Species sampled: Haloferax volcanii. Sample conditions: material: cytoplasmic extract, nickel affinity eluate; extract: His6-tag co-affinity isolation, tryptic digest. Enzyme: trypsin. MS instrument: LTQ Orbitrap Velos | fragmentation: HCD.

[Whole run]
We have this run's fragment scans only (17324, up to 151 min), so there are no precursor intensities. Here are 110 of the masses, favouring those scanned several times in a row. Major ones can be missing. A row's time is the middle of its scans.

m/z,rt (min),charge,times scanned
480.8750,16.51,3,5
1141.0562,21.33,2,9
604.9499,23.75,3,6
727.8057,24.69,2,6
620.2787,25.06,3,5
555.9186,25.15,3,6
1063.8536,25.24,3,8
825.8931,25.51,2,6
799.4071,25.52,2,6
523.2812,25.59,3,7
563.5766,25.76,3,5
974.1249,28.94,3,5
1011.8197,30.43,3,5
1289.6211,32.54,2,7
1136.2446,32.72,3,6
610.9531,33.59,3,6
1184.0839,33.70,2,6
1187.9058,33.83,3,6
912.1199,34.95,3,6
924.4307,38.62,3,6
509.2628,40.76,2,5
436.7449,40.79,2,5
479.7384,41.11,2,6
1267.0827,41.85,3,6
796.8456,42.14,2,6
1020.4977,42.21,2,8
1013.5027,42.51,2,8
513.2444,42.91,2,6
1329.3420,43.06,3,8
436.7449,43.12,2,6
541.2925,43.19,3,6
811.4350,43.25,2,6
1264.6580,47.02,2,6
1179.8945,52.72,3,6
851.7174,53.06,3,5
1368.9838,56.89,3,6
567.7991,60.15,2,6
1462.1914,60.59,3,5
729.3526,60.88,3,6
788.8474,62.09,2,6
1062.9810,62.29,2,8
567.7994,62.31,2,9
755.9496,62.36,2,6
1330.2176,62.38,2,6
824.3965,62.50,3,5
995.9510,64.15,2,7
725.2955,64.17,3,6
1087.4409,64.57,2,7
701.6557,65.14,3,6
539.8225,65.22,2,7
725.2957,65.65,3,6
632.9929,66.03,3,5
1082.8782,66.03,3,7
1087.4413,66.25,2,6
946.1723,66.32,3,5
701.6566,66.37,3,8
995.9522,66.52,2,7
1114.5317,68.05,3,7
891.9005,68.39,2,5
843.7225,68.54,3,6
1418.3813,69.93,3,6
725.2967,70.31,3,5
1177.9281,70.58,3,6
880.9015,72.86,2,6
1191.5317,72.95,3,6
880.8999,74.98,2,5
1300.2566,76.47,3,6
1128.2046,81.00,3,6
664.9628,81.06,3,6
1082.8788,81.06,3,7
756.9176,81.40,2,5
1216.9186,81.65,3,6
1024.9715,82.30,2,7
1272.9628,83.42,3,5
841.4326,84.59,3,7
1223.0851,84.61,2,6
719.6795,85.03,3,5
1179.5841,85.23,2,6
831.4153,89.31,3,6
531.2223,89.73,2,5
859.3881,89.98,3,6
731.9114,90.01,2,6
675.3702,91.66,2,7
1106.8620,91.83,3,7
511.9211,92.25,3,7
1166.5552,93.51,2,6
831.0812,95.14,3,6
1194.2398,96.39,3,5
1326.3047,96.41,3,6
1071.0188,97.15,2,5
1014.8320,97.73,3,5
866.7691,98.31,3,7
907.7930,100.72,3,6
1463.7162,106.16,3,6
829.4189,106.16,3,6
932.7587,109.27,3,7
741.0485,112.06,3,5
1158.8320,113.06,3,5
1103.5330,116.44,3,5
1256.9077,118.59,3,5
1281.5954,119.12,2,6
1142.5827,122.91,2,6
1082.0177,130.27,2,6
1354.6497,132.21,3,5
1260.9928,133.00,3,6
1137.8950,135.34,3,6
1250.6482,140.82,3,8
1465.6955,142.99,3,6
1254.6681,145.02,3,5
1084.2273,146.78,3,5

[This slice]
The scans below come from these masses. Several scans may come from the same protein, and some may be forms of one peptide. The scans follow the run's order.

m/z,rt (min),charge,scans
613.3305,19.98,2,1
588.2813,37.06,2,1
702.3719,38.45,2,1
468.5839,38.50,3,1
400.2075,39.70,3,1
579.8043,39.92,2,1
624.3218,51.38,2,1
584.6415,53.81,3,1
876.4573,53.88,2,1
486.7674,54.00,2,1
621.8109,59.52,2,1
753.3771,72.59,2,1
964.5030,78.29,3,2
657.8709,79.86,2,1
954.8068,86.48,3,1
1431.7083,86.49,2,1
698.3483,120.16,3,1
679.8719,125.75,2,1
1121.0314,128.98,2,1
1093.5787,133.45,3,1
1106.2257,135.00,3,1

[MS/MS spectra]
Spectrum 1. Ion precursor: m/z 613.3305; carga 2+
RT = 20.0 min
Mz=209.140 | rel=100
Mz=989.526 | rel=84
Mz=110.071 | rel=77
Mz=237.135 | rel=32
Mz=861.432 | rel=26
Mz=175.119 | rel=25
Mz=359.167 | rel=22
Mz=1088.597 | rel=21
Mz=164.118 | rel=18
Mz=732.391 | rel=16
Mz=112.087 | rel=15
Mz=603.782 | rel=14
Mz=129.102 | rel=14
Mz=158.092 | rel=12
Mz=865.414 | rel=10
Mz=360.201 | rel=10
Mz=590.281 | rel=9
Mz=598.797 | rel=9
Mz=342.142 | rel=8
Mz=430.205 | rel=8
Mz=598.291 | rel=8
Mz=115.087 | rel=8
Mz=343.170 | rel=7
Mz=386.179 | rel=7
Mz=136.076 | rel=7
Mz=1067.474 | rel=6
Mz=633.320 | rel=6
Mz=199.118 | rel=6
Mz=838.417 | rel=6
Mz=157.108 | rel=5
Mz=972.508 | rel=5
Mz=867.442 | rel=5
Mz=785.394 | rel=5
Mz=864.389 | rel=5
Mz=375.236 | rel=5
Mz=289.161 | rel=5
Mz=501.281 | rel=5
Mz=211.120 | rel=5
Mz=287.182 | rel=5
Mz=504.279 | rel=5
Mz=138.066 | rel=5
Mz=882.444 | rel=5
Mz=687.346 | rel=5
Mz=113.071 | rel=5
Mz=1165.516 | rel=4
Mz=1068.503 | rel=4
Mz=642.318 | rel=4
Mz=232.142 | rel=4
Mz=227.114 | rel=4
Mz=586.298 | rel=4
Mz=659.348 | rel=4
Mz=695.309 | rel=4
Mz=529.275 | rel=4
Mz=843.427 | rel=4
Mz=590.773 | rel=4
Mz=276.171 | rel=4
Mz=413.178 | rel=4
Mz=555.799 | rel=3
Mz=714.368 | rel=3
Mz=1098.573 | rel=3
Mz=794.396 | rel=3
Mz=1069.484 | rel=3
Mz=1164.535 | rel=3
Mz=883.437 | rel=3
ID: HVKEVEEVTR
Assignment confidence: confident, 99%
Peak labels: 175.119: y1, 276.171: y2, 375.236: y3, 504.279: y4, 633.320: y5, 732.391: y6, 861.432: y7, 989.526: y8, 1088.597: y9, 237.135: b2, 157.108: y1-H2O, 158.092: y1-NH3, 843.427: y7-H2O, 972.508: y8-NH3, 209.140: a2, 110.071: imm. H, 112.087: imm. R-NH3

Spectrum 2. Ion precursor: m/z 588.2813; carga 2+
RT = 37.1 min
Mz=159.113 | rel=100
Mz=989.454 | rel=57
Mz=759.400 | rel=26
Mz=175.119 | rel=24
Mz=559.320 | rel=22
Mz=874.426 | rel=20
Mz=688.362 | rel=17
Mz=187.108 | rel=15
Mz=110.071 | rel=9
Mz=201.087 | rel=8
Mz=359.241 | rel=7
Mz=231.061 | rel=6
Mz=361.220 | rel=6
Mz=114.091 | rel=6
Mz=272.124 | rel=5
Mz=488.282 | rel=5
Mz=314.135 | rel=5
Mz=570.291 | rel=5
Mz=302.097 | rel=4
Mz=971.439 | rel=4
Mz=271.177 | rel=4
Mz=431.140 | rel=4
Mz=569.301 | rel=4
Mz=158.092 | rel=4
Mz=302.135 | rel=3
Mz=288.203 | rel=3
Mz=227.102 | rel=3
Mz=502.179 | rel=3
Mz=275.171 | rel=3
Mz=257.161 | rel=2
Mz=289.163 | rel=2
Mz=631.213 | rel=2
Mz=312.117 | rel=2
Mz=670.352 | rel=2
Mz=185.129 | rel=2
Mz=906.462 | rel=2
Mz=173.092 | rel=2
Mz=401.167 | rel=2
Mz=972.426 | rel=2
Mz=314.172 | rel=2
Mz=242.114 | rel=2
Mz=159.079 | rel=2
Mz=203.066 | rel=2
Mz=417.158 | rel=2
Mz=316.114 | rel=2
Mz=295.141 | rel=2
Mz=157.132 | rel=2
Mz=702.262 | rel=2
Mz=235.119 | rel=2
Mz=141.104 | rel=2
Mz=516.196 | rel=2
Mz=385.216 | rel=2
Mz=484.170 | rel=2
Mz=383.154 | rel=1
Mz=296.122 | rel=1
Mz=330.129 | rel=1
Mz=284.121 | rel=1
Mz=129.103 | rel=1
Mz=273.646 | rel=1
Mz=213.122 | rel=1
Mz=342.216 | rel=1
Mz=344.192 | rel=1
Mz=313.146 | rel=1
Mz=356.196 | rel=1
ID: SVDDAEAEAIR
Assignment confidence: confident, 99%
Peak labels: 175.119: y1, 288.203: y2, 359.241: y3, 488.282: y4, 559.320: y5, 688.362: y6, 759.400: y7, 874.426: y8, 989.454: y9, 187.108: b2, 302.135: b3, 417.158: b4, 158.092: y1-NH3, 271.177: y2-NH3, 342.216: y3-NH3, 670.352: y6-H2O, 971.439: y9-H2O, 972.426: y9-NH3, 284.121: b3-H2O, 159.113: a2, 157.132: int(AI-CO), 173.092: int(AE-CO), 185.129: int(AI), 201.087: int(AE), 203.066: int(DD-CO), 231.061: int(DD), 272.124: int(AEA), 302.097: int(DDA), 314.172: int(EAI), 316.114: int(DAE), 330.129: int(VDD), 401.167: int(VDDA), 431.140: int(DDAE)

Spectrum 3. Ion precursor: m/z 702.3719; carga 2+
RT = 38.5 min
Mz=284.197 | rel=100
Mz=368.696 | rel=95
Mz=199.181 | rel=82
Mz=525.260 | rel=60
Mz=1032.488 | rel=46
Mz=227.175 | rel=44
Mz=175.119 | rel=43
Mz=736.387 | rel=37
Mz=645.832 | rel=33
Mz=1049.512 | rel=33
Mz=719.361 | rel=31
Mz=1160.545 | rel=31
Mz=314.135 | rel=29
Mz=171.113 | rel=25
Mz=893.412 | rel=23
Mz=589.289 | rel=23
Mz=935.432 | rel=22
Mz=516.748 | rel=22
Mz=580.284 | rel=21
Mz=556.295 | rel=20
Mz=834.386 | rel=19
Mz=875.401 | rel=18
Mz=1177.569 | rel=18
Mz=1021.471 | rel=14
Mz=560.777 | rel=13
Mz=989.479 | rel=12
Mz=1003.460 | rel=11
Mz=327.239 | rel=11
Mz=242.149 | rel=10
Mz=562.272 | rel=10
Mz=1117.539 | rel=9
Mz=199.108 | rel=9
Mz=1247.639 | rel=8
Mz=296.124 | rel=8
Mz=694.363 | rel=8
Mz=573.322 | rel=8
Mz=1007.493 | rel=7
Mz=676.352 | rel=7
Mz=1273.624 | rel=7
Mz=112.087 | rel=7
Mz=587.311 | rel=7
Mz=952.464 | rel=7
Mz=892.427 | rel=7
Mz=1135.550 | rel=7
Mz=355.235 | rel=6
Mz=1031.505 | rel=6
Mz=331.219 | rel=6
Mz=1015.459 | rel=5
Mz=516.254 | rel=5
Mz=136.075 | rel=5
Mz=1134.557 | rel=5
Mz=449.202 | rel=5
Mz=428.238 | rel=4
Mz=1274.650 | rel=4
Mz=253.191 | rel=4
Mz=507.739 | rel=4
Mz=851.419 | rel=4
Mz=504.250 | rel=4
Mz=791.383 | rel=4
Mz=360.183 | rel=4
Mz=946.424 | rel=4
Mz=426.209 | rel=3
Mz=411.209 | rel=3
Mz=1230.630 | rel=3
ID: ILGAPTDYGANRR
Assignment confidence: confident, 99%
Peak labels: 175.119: y1, 331.219: y2, 573.322: y5, 736.387: y6, 368.696: y6 2+, 851.419: y7, 426.209: y7 2+, 952.464: y8, 1049.512: y9, 525.260: y9 2+, 560.777: y10 2+, 1177.569: y11, 589.289: y11 2+, 645.832: y12 2+, 227.175: b2, 284.197: b3, 355.235: b4, 428.238: y3-NH3, 556.295: y5-NH3, 719.361: y6-NH3, 360.183: y6-NH3 2+, 834.386: y7-NH3, 935.432: y8-NH3, 1031.505: y9-H2O, 1032.488: y9-NH3, 516.254: y9-H2O 2+, 516.748: y9-NH3 2+, 1160.545: y11-NH3, 580.284: y11-H2O 2+, 1273.624: y12-NH3, 199.181: a2, 327.239: a4, 171.113: int(LG), 199.108: int(PT), 242.149: int(LGA), 296.124: int(PTD-H2O), 314.135: int(PTD), 112.087: imm. R-NH3, 136.075: imm. Y

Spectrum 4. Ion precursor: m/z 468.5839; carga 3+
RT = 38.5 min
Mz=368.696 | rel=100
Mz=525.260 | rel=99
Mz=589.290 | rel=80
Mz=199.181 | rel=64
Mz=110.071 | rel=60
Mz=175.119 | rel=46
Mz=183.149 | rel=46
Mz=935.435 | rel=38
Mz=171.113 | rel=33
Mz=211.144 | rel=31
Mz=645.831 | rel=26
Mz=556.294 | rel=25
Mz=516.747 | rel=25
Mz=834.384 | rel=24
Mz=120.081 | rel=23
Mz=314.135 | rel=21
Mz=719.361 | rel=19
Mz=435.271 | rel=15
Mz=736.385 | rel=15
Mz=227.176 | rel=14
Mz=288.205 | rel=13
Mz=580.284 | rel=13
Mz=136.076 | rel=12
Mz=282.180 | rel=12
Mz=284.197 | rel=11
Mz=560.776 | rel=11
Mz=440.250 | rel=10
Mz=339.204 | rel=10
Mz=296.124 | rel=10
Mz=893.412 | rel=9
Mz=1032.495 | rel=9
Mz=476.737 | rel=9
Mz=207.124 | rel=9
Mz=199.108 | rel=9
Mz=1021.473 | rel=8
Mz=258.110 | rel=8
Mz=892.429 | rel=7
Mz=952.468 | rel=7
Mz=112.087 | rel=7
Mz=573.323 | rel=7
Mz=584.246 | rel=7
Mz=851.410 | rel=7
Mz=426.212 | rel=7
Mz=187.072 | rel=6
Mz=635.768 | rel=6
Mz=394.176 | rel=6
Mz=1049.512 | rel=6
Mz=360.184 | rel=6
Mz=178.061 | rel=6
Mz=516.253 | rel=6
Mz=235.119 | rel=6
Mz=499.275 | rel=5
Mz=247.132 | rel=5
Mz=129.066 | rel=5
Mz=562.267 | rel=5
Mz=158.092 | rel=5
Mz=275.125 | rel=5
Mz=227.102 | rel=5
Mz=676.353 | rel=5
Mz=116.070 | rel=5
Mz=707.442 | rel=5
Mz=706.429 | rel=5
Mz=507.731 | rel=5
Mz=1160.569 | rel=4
Same neutral mass as scan 3, in a different charge state and at about the same time. Recurring here: that scan's y7, y7 2+, y8, y9, y9 2+, y10 2+, y11 2+ and y12 2+.
ID: ILGAPTDYGANRR
Assignment confidence: confident, 99%
Peak labels: 175.119: y1, 573.323: y5, 736.385: y6, 368.696: y6 2+, 851.410: y7, 426.212: y7 2+, 952.468: y8, 476.737: y8 2+, 1049.512: y9, 525.260: y9 2+, 560.776: y10 2+, 589.290: y11 2+, 645.831: y12 2+, 227.176: b2, 284.197: b3, 158.092: y1-NH3, 499.275: y4-NH3, 556.294: y5-NH3, 719.361: y6-NH3, 360.184: y6-NH3 2+, 834.384: y7-NH3, 935.435: y8-NH3, 1032.495: y9-NH3, 516.253: y9-H2O 2+, 516.747: y9-NH3 2+, 580.284: y11-H2O 2+, 199.181: a2, 129.066: int(GA), 171.113: int(LG), 199.108: int(PT), 296.124: int(PTD-H2O), 314.135: int(PTD), 339.204: int(LGAP), 112.087: imm. R-NH3, 136.076: imm. Y

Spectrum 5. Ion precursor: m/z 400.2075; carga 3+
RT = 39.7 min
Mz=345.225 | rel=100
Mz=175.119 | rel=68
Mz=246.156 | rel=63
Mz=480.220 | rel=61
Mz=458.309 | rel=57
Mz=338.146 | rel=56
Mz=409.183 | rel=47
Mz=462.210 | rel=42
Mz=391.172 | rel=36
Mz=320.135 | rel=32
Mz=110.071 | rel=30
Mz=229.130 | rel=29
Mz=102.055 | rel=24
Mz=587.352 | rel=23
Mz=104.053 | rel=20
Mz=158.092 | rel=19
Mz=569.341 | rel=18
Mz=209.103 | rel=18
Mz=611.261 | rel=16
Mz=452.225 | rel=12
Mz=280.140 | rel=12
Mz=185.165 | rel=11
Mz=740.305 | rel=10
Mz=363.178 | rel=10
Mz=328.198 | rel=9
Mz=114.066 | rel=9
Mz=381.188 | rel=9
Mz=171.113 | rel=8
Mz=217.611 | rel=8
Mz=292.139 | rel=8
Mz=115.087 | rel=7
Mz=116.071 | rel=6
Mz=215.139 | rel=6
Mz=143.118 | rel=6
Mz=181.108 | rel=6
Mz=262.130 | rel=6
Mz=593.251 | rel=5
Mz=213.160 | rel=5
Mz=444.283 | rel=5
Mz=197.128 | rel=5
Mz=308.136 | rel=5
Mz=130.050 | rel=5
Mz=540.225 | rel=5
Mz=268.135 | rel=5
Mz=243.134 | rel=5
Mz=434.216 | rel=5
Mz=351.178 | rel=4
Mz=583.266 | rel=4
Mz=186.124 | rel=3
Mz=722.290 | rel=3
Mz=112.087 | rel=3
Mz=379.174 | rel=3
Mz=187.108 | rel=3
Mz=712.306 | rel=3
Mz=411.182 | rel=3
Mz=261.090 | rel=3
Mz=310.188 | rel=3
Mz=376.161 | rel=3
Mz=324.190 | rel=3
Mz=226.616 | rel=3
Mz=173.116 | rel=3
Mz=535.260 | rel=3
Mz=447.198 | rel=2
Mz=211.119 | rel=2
ID: EAHAAMELVAR isolated at M+1
Assignment confidence: confident, 99%
Peak labels: 175.119: y1, 246.156: y2, 345.225: y3, 173.116: y3 2+, 458.309: y4, 587.352: y5, 338.146: b3, 409.183: b4, 480.220: b5, 611.261: b6, 740.305: b7, 158.092: y1-NH3, 229.130: y2-NH3, 328.198: y3-NH3, 569.341: y5-H2O, 320.135: b3-H2O, 391.172: b4-H2O, 462.210: b5-H2O, 593.251: b6-H2O, 722.290: b7-H2O, 102.055: a1, 381.188: a4, 452.225: a5, 583.266: a6, 712.306: a7, 143.118: int(VA-CO), 171.113: int(VA), 181.108: int(AH-CO), 185.165: int(LV-CO), 209.103: int(AH), 213.160: int(LV), 215.139: int(EL-CO), 243.134: int(EL), 261.090: int(ME), 280.140: int(AHA), 351.178: int(AHAA), 411.182: int(HAAM), 104.053: imm. M, 110.071: imm. H, 112.087: imm. R-NH3

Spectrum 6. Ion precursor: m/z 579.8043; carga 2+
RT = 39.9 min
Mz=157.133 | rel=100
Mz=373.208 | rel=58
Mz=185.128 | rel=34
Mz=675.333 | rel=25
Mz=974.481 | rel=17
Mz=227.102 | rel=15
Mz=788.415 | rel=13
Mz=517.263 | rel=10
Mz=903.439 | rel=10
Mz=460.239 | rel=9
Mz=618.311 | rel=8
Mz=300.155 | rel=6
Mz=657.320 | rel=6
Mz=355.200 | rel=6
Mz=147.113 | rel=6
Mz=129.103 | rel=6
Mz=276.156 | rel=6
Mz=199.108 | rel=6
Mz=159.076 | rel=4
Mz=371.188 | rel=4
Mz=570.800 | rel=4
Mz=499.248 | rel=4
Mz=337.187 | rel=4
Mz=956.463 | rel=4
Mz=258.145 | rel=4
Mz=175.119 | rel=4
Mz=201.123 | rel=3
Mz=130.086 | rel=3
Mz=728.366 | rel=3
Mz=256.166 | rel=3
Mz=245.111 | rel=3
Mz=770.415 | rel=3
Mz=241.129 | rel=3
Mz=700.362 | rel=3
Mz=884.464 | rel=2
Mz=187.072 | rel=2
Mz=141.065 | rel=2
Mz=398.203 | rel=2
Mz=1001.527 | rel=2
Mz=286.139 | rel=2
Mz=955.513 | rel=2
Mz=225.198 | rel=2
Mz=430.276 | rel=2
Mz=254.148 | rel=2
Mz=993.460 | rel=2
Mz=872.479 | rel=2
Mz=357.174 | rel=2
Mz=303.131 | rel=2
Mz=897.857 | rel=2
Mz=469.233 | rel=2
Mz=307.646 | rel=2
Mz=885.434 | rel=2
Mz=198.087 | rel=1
ID: AIADLGTGSPEK
Assignment confidence: confident, 99%
Peak labels: 147.113: y1, 276.156: y2, 373.208: y3, 460.239: y4, 517.263: y5, 618.311: y6, 675.333: y7, 788.415: y8, 903.439: y9, 974.481: y10, 185.128: b2, 256.166: b3, 371.188: b4, 129.103: y1-H2O, 130.086: y1-NH3, 258.145: y2-H2O, 355.200: y3-H2O, 499.248: y5-H2O, 657.320: y7-H2O, 770.415: y8-H2O, 885.434: y9-H2O, 956.463: y10-H2O, 157.133: a2, 570.800: prec-H2O 2+, 141.065: int(GT-H2O), 159.076: int(GT), 187.072: int(AD), 199.108: int(PE-CO), 227.102: int(PE), 286.139: int(DLG), 300.155: int(IAD), 303.131: int(GTGS), 357.174: int(ADLG)

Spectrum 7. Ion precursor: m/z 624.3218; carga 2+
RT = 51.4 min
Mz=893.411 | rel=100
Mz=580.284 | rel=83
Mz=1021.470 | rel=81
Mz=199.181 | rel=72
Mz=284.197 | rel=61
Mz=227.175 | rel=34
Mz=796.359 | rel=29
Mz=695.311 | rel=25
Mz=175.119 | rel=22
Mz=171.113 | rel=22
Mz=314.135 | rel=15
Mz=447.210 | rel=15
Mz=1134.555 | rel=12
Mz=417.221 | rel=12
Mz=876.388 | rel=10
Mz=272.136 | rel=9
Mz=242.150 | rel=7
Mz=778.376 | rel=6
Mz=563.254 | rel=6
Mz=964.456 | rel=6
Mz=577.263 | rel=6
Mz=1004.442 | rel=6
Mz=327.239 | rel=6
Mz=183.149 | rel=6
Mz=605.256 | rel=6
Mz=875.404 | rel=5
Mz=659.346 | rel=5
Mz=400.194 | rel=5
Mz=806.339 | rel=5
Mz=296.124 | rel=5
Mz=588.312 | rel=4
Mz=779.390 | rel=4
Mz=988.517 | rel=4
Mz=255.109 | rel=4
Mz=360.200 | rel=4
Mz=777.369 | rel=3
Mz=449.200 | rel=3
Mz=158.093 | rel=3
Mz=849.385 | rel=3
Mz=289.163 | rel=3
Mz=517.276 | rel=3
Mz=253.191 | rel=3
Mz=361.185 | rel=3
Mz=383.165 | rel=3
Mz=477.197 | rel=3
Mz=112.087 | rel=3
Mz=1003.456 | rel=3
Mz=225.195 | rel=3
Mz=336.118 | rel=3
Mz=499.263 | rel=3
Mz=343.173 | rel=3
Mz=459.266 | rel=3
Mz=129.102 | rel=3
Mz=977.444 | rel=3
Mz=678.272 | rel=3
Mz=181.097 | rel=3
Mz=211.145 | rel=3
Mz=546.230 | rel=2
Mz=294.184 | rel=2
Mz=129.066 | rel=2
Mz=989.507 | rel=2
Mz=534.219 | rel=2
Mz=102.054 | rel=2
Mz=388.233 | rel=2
Relative to scan 3, this peptide measures about 156.10 Da lighter. Recurring here: that scan's b2, b3 and y1. Moved by the same mass: scan 3's y5 to 417.221 (y4 here), y6 to 580.284 (y5 here), y7 to 695.311 (y6 here), y8 to 796.359 (y7 here), y9 to 893.411 (y8 here).
ID: ILGAPTDYGANR
Assignment confidence: confident, 99%
Peak labels: 175.119: y1, 289.163: y2, 360.200: y3, 417.221: y4, 580.284: y5, 695.311: y6, 796.359: y7, 893.411: y8, 447.210: y8 2+, 964.456: y9, 1021.470: y10, 1134.555: y11, 227.175: b2, 284.197: b3, 158.093: y1-NH3, 272.136: y2-NH3, 343.173: y3-NH3, 400.194: y4-NH3, 563.254: y5-NH3, 875.404: y8-H2O, 876.388: y8-NH3, 1003.456: y10-H2O, 1004.442: y10-NH3, 199.181: a2, 129.066: int(GA), 171.113: int(LG), 242.150: int(LGA), 296.124: int(PTD-H2O), 314.135: int(PTD), 336.118: int(DYG), 477.197: int(PTDY), 534.219: int(PTDYG), 605.256: int(PTDYGA), 112.087: imm. R-NH3

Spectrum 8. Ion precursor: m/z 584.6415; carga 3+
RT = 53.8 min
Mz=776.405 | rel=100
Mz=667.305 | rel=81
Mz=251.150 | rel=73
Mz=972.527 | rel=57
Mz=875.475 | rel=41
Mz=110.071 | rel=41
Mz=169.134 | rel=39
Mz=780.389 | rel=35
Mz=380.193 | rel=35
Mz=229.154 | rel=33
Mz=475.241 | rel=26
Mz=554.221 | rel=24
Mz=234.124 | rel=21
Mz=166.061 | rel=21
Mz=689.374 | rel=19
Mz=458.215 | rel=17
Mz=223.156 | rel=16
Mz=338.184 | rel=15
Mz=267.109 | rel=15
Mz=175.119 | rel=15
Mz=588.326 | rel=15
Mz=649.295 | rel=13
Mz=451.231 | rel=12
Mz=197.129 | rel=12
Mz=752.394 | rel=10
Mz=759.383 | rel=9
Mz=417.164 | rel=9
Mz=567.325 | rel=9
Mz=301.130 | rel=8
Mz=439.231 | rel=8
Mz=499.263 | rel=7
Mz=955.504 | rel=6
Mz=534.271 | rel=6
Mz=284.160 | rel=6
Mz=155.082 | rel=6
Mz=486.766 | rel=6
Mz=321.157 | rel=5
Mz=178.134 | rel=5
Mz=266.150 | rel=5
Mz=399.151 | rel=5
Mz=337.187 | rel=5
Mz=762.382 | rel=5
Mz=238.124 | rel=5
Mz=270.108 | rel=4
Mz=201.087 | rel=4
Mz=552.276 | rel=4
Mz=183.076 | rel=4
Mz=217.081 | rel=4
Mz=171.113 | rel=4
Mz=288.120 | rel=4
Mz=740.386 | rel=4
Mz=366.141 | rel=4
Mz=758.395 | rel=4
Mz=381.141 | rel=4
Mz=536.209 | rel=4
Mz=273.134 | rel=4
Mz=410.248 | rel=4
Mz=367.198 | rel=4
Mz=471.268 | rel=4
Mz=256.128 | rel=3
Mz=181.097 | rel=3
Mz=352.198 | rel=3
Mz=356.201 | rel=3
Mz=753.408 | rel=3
ID: LHEATDIPVSTIHYR
Assignment confidence: confident, 99%
Peak labels: 175.119: y1, 338.184: y2, 475.241: y3, 238.124: y3 2+, 588.326: y4, 689.374: y5, 776.405: y6, 875.475: y7, 972.527: y8, 486.766: y8 2+, 251.150: b2, 380.193: b3, 451.231: b4, 552.276: b5, 667.305: b6, 780.389: b7, 321.157: y2-NH3, 458.215: y3-NH3, 758.395: y6-H2O, 759.383: y6-NH3, 955.504: y8-NH3, 534.271: b5-H2O, 649.295: b6-H2O, 762.382: b7-H2O, 223.156: a2, 352.198: a3, 752.394: a7, 169.134: int(PV-CO), 183.076: int(EA-H2O), 197.129: int(PV), 201.087: int(EA), 217.081: int(TD), 266.150: int(PVS-H2O), 267.109: int(HE), 270.108: int(ATD-H2O), 273.134: int(HY-CO), 284.160: int(PVS), 288.120: int(ATD), 301.130: int(HY), 417.164: int(EATD), 439.231: int(STIH), 110.071: imm. H

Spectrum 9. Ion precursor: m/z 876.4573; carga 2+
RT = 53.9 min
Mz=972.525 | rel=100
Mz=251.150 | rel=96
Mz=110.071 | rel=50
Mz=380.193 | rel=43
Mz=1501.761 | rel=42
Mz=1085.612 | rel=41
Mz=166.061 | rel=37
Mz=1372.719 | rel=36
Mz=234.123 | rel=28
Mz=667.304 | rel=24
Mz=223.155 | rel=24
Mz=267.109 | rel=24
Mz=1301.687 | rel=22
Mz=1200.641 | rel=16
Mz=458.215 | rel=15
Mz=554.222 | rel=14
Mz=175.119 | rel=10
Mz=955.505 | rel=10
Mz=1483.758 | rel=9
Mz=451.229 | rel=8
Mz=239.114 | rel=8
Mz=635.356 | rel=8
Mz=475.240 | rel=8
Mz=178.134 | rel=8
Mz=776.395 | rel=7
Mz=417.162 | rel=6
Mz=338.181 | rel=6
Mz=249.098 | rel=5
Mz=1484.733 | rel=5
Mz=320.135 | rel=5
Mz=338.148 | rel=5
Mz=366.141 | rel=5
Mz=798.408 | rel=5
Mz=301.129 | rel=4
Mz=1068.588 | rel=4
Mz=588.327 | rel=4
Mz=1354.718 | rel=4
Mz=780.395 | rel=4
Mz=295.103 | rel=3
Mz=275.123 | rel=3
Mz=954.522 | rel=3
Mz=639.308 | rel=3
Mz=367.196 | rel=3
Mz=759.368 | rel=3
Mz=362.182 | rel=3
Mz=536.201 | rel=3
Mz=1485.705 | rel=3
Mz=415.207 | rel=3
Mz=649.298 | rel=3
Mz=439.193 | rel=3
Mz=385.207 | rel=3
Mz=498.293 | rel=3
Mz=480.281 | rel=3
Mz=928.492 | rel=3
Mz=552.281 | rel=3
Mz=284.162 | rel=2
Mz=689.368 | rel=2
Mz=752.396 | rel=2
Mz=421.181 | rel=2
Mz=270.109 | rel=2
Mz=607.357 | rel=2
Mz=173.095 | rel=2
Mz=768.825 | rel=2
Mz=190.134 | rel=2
Same neutral mass as scan 8, in a different charge state and at about the same time. Recurring here: scan 8's b7, y1, y2, y3, y4, y5, y6 and y8.
ID: LHEATDIPVSTIHYR
Assignment confidence: confident, 99%
Peak labels: 175.119: y1, 338.181: y2, 475.240: y3, 588.327: y4, 689.368: y5, 776.395: y6, 972.525: y8, 1085.612: y9, 1200.641: y10, 1301.687: y11, 1372.719: y12, 1501.761: y13, 251.150: b2, 380.193: b3, 451.229: b4, 552.281: b5, 667.304: b6, 780.395: b7, 458.215: y3-NH3, 954.522: y8-H2O, 955.505: y8-NH3, 1068.588: y9-NH3, 1354.718: y12-H2O, 1483.758: y13-H2O, 1484.733: y13-NH3, 362.182: b3-H2O, 649.298: b6-H2O, 223.155: a2, 639.308: a6, 752.396: a7, 239.114: int(HE-CO), 249.098: int(HE-H2O), 267.109: int(HE), 284.162: int(PVS), 301.129: int(HY), 320.135: int(HEA-H2O), 338.148: int(HEA), 385.207: int(PVST), 417.162: int(EATD), 439.193: int(HEAT), 498.293: int(PVSTI), 110.071: imm. H

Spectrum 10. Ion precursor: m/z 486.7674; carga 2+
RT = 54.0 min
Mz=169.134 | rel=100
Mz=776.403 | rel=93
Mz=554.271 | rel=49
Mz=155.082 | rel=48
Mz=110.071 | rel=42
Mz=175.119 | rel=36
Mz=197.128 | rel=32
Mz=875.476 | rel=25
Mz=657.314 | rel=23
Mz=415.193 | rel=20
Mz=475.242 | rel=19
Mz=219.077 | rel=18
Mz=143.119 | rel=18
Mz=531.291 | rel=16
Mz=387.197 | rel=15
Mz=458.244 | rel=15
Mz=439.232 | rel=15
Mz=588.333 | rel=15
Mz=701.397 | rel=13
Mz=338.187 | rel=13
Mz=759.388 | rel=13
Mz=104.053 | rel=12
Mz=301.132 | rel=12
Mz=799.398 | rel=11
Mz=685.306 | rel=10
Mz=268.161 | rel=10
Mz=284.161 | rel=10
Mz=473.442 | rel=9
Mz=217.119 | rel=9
Compared with scan 9, the neutral mass is about 779.38 Da lighter. Shared peaks include that scan's y1, y2, y3, y4 and y6.
ID: PVSTIHYR
Assignment confidence: confident, 99%
Peak labels: 175.119: y1, 338.187: y2, 475.242: y3, 588.333: y4, 776.403: y6, 875.476: y7, 197.128: b2, 284.161: b3, 759.388: y6-NH3, 169.134: a2, 301.132: int(HY), 439.232: int(STIH), 110.071: imm. H

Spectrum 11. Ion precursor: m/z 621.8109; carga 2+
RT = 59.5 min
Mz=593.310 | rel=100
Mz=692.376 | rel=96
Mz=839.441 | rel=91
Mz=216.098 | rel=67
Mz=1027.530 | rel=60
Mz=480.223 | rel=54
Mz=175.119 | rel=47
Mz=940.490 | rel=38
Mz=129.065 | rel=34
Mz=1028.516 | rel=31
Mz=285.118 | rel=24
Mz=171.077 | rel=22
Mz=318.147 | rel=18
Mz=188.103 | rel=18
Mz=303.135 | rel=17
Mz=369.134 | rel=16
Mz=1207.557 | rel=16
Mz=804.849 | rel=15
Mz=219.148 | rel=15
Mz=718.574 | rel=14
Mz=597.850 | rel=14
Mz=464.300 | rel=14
ID: TNSTFVISSMR
Assignment confidence: confident, 99%
Peak labels: 175.119: y1, 480.223: y4, 593.310: y5, 692.376: y6, 839.441: y7, 940.490: y8, 1027.530: y9, 216.098: b2, 285.118: b3-H2O, 188.103: a2

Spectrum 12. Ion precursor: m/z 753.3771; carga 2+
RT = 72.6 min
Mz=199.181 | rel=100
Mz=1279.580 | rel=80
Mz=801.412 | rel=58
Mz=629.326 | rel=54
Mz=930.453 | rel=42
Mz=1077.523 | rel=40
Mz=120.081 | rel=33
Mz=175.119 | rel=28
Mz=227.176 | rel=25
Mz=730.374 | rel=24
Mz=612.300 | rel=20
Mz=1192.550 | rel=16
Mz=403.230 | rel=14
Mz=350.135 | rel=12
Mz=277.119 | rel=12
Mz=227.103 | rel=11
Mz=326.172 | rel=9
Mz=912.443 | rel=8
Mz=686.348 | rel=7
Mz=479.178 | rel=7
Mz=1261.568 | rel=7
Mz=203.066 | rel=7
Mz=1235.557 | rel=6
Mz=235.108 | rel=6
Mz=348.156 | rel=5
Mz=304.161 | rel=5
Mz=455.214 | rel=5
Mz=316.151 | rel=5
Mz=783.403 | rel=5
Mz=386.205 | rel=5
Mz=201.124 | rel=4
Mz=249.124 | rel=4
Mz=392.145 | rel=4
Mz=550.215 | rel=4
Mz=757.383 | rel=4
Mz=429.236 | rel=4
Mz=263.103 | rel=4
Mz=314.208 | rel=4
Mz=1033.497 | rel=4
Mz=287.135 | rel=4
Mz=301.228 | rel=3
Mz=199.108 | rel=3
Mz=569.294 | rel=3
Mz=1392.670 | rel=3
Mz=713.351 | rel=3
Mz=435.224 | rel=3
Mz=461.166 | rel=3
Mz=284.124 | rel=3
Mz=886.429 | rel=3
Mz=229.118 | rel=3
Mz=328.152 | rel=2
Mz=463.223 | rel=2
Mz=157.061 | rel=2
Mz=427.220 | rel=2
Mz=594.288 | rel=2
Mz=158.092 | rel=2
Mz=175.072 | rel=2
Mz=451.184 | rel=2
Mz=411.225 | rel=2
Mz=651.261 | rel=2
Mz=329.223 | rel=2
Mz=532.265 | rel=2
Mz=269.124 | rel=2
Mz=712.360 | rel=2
ID: LISDFEATPEVER
Assignment confidence: confident, 99%
Peak labels: 175.119: y1, 304.161: y2, 403.230: y3, 629.326: y5, 730.374: y6, 801.412: y7, 930.453: y8, 1077.523: y9, 1192.550: y10, 1279.580: y11, 1392.670: y12, 227.176: b2, 314.208: b3, 429.236: b4, 158.092: y1-NH3, 287.135: y2-NH3, 386.205: y3-NH3, 612.300: y5-NH3, 712.360: y6-H2O, 713.351: y6-NH3, 783.403: y7-H2O, 912.443: y8-H2O, 1261.568: y11-H2O, 411.225: b4-H2O, 199.181: a2, 175.072: int(SD-CO), 199.108: int(TP), 201.124: int(IS), 203.066: int(SD), 227.103: int(PE), 229.118: int(EV), 235.108: int(DF-CO), 249.124: int(FE-CO), 263.103: int(DF), 277.119: int(FE), 316.151: int(ISD), 326.172: int(PEV), 328.152: int(TPE), 348.156: int(FEA), 350.135: int(SDF), 392.145: int(DFE), 427.220: int(TPEV), 455.214: int(PEVE), 463.223: int(ISDF), 479.178: int(SDFE), 120.081: imm. F

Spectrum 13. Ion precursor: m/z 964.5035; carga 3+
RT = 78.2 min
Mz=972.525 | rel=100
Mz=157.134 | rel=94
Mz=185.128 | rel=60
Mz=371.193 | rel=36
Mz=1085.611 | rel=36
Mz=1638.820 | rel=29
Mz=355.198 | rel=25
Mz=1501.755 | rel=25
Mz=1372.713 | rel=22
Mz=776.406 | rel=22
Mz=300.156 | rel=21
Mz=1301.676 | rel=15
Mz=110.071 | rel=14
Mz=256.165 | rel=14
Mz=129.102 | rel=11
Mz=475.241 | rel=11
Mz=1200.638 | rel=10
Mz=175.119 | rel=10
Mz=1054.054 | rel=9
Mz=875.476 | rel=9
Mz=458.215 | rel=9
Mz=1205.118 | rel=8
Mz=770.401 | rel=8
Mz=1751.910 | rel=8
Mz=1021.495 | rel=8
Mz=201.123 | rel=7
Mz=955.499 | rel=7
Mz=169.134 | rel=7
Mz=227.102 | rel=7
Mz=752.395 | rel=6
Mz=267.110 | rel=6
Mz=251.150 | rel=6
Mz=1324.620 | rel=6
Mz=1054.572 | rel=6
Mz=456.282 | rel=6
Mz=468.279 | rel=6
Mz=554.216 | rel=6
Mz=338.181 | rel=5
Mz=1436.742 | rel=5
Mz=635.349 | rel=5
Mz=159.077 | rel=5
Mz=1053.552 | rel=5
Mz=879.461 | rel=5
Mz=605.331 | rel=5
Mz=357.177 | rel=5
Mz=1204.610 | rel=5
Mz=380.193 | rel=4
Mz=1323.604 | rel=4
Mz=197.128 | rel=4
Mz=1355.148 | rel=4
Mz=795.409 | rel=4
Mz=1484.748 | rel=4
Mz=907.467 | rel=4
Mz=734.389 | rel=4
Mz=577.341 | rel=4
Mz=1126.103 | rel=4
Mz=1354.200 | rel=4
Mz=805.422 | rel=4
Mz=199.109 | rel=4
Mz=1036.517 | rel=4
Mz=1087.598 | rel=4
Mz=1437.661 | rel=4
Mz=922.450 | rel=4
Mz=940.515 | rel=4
Relative to scan 8, the neutral mass is about 1139.59 Da heavier. Shared peaks include that scan's y1, y2, y3, y6, y7 and y8.
ID: AIADLGTGSPEKLHEATDIPVSTIHYR
Assignment confidence: confident, 99%
Peak labels: 175.119: y1, 338.181: y2, 475.241: y3, 776.406: y6, 875.476: y7, 972.525: y8, 1085.611: y9, 1200.638: y10, 1301.676: y11, 1372.713: y12, 1501.755: y13, 1638.820: y14, 1751.910: y15, 1053.552: y18 2+, 1204.610: y22 2+, 1354.200: y25 2+, 185.128: b2, 256.165: b3, 371.193: b4, 458.215: y3-NH3, 380.193: y6-NH3 2+, 955.499: y8-NH3, 1484.748: y13-NH3, 157.134: a2, 159.077: int(GT), 169.134: int(PV-CO), 197.128: int(PV), 199.109: int(PE-CO), 227.102: int(PE), 251.150: int(LH), 267.110: int(HE), 300.156: int(IAD), 355.198: int(PEK), 357.177: int(ADLG), 468.279: int(PEKL), 635.349: int(PVSTIH), 110.071: imm. H, 1054.054: y18 2+ iso1, 1205.118: y22 2+ iso1

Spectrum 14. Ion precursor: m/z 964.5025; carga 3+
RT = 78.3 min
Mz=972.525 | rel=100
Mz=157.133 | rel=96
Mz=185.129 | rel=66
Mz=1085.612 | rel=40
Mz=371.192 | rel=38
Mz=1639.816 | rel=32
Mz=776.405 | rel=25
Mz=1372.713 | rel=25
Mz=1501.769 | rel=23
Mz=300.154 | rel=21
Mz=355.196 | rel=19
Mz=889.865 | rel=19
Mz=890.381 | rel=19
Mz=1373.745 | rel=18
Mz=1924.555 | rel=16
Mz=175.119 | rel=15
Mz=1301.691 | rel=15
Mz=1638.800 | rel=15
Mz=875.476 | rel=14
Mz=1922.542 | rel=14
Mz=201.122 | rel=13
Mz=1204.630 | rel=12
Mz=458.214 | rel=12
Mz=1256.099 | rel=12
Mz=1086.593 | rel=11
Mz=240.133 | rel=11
The same precursor as scan 13 and at about the same time. The peaks in common include that scan's y6, y7, y8, y9, y11, y12, y13 and y22 2+.
ID: AIADLGTGSPEKLHEATDIPVSTIHYR
Assignment confidence: probable, 90%
Peak labels: 175.119: y1, 776.405: y6, 875.476: y7, 972.525: y8, 1085.612: y9, 1301.691: y11, 1372.713: y12, 1501.769: y13, 1204.630: y22 2+, 185.129: b2, 371.192: b4, 458.214: y3-NH3, 157.133: a2, 300.154: int(IAD), 355.196: int(PEK)

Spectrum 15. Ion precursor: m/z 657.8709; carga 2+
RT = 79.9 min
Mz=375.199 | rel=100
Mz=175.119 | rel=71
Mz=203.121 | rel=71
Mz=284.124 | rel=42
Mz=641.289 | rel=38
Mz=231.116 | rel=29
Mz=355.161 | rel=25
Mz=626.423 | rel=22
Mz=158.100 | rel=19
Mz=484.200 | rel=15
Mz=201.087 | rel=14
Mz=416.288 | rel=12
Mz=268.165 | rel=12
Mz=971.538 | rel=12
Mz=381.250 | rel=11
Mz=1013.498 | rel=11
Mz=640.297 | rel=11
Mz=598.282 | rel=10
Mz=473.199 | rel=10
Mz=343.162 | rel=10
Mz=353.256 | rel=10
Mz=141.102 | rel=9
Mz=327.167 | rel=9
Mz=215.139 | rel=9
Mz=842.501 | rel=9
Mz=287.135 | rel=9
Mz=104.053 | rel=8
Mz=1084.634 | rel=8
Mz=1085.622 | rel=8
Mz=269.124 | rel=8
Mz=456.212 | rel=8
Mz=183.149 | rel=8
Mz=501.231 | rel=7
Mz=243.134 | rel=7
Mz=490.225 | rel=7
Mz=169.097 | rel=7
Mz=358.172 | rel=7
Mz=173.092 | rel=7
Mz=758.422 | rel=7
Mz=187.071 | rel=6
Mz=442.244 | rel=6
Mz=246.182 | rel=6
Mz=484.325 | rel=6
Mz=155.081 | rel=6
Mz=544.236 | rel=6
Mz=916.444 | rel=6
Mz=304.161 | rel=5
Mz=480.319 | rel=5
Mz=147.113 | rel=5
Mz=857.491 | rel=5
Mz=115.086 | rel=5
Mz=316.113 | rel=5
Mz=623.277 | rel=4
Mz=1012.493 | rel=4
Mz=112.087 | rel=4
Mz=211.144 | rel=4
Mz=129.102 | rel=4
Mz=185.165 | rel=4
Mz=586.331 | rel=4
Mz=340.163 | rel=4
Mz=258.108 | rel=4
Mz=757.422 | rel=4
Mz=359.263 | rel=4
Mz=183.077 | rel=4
ID: MVIESEPIGIVK
Assignment confidence: confident, 99%
Peak labels: 147.113: y1, 246.182: y2, 359.263: y3, 416.288: y4, 626.423: y6, 842.501: y8, 971.538: y9, 1084.634: y10, 231.116: b2, 129.102: y1-H2O, 203.121: a2, 268.165: int(PIG), 381.250: int(PIGI), 480.319: int(PIGIV), 104.053: imm. M

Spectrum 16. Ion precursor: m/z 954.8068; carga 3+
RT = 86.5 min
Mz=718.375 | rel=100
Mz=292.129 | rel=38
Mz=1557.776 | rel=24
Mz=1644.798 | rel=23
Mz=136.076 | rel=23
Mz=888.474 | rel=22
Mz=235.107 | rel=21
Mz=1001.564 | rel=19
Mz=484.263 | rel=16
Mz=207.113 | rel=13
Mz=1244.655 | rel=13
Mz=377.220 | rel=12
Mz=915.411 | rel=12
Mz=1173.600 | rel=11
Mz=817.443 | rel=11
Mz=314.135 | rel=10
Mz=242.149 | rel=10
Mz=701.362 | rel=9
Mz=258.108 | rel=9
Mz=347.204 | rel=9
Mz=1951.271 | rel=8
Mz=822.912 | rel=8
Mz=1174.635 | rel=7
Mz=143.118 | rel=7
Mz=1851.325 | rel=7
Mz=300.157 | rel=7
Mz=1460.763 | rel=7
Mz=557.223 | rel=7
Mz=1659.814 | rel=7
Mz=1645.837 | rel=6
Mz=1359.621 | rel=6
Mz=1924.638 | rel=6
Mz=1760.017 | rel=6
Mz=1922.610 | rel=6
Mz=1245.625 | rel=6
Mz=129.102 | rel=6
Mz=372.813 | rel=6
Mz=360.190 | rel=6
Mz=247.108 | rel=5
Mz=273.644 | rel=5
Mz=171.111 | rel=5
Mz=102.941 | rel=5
ID: YAGLAGELESAGVSPTDAGDLAVPHHATR
Assignment confidence: probable, 90%
Peak labels: 347.204: y3, 484.263: y4, 718.375: y6, 817.443: y7, 888.474: y8, 1001.564: y9, 1244.655: y12, 1557.776: y15, 1644.798: y16, 822.912: y16 2+, 235.107: b2, 292.129: b3, 207.113: a2, 143.118: int(GL-CO), 171.111: int(GL), 242.149: int(AGL), 258.108: int(AGE), 300.157: int(GEL), 314.135: int(PTD), 557.223: int(PTDAGD), 136.076: imm. Y

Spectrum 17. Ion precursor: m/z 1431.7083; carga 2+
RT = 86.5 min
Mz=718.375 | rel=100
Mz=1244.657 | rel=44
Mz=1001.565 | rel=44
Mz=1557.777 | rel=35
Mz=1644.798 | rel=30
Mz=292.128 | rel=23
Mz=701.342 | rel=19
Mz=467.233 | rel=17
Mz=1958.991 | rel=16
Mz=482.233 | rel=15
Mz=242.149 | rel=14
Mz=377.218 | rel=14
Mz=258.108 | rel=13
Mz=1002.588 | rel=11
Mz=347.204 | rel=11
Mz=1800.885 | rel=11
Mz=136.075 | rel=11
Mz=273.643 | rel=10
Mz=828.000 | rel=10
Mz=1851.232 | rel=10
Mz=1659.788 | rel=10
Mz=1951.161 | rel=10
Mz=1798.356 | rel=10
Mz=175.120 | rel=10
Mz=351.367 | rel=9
The same neutral mass as scan 16, at another charge and at about the same time. Shared peaks include scan 16's b3, y3, y6, y9, y12, y15 and y16.
ID: YAGLAGELESAGVSPTDAGDLAVPHHATR
Assignment confidence: probable, 90%
Peak labels: 175.120: y1, 347.204: y3, 718.375: y6, 1001.565: y9, 1244.657: y12, 1557.777: y15, 1644.798: y16, 1800.885: y18, 1958.991: y20, 292.128: b3, 467.233: y4-NH3, 701.342: y6-NH3, 242.149: int(AGL), 258.108: int(AGE), 136.075: imm. Y

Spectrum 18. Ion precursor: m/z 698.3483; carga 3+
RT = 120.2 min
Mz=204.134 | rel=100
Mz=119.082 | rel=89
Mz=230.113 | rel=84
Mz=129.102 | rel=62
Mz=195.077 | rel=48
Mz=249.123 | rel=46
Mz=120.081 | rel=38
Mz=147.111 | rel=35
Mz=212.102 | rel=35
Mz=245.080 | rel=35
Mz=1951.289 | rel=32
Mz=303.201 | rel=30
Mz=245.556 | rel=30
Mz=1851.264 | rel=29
ID: TQEFVDELDDKLDEIVGK
Assignment confidence: possible, 60%
Peak labels: 147.111: y1, 204.134: y2, 303.201: y3, 230.113: b2, 129.102: y1-H2O, 212.102: b2-H2O, 120.081: imm. F

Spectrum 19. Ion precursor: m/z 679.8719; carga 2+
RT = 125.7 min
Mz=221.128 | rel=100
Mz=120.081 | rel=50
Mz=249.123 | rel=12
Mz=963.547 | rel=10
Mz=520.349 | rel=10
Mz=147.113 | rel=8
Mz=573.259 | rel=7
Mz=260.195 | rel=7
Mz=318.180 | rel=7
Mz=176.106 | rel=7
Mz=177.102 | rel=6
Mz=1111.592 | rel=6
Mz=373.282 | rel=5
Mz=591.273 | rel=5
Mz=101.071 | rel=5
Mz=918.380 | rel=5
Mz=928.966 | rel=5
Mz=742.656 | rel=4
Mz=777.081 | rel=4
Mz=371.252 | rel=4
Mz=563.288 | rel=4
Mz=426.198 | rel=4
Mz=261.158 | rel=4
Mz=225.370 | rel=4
ID: TFFGSEGLFLLK
Assignment confidence: confident, 99%
Peak labels: 147.113: y1, 260.195: y2, 373.282: y3, 520.349: y4, 963.547: y9, 249.123: b2, 221.128: a2, 261.158: int(LF), 318.180: int(GLF), 120.081: imm. F

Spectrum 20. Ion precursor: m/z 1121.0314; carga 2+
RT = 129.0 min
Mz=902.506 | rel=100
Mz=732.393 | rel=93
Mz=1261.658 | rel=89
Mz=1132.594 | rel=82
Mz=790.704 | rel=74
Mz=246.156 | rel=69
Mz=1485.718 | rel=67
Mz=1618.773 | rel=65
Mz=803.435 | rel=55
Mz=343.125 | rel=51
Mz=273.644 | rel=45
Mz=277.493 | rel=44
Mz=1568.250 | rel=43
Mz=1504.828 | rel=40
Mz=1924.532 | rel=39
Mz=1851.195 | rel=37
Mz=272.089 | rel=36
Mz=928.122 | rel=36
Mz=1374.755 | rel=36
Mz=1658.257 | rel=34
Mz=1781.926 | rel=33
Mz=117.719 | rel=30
ID: VSDSAYDELETEVAPFLEAR
Assignment confidence: probable, 90%
Peak labels: 246.156: y2, 732.393: y6, 803.435: y7, 902.506: y8, 1132.594: y10, 1261.658: y11, 1618.773: y14

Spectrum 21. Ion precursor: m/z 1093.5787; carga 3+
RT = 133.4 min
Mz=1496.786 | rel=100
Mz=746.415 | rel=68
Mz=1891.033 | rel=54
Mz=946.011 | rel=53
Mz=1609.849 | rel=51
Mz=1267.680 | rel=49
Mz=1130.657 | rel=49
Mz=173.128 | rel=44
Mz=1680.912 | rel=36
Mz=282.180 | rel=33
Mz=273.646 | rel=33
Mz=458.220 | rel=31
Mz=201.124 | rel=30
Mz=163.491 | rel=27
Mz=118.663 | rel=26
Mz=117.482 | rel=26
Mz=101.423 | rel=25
ID: SLADAVSTALAEGTTPLALGGDHSIAIGSLVGSAR
Assignment confidence: probable, 90%
Peak labels: 746.415: y8, 1130.657: y12, 1496.786: y16, 1609.849: y17, 1680.912: y18, 1891.033: y20, 946.011: y20 2+, 1267.680: y27 2+, 201.124: b2, 458.220: b5, 173.128: a2, 282.180: int(PLA)

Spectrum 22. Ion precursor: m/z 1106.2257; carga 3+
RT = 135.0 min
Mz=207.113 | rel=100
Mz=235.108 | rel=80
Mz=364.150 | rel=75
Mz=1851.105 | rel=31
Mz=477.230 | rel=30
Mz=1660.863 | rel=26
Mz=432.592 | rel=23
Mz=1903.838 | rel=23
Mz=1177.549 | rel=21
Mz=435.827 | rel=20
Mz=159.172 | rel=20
ID: SFELVEVNPILDEHNETATLATELAASAFGK
Assignment confidence: possible, 60%
Peak labels: 235.108: b2, 364.150: b3, 477.230: b4, 207.113: a2

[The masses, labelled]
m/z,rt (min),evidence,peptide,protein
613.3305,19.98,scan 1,HVKEVEEVTR,rocF
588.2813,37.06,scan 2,SVDDAEAEAIR,rocF
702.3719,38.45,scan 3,ILGAPTDYGANRR,rocF
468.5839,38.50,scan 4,ILGAPTDYGANRR,rocF
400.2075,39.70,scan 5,EAHAAMELVAR isolated at M+1,rocF
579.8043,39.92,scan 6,AIADLGTGSPEK,Lrp/AsnC family transcriptional regulator (A0A558GEG8)
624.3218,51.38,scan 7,ILGAPTDYGANR,rocF
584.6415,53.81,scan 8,LHEATDIPVSTIHYR,Lrp/AsnC family transcriptional regulator (A0A558GEG8)
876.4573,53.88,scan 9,LHEATDIPVSTIHYR,Lrp/AsnC family transcriptional regulator (A0A558GEG8)
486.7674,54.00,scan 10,PVSTIHYR,Lrp/AsnC family transcriptional regulator (A0A558GEG8)
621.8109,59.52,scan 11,TNSTFVISSMR,Lrp/AsnC family transcriptional regulator (A0A558GEG8)
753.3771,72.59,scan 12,LISDFEATPEVER,Lrp/AsnC family transcriptional regulator (A0A558GEG8)
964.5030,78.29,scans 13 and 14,AIADLGTGSPEKLHEATDIPVSTIHYR,Lrp/AsnC family transcriptional regulator (A0A558GEG8)
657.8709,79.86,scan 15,MVIESEPIGIVK,HTH domain protein (A0A558G883)
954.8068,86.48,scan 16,YAGLAGELESAGVSPTDAGDLAVPHHATR,rocF
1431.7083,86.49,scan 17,YAGLAGELESAGVSPTDAGDLAVPHHATR,rocF
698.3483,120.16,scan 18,TQEFVDELDDKLDEIVGK (uncertain),"HTH domain protein (A0A558G883), if the peptide is right"
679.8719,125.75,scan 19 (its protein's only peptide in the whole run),TFFGSEGLFLLK,TIGR00266 family protein (A0A8T5C1X0) (rests on one peptide)
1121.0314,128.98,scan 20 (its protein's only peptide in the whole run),VSDSAYDELETEVAPFLEAR,AAA family ATPase (A0A558GFI9) (rests on one peptide)
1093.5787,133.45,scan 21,SLADAVSTALAEGTTPLALGGDHSIAIGSLVGSAR,rocF
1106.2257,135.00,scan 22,SFELVEVNPILDEHNETATLATELAASAFGK (uncertain),"rocF, if the peptide is right"

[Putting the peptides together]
- Scans 1, 2, 3, 4, 5, 7, 16, 17 and 21: 7 peptides of Arginase (rocF, D4GZ04). These scans cover residues 7-19, 30-58, 69-113, 176-186 and 250-260 of its 299 residues. Scan 22 may belong here too.
- Scans 6, 8, 9, 10, 11, 12, 13 and 14: 6 peptides of Lrp/AsnC family transcriptional regulator (FQA18_02725, A0A558GEG8). These scans cover residues 11-37 and 117-140 of its 162 residues.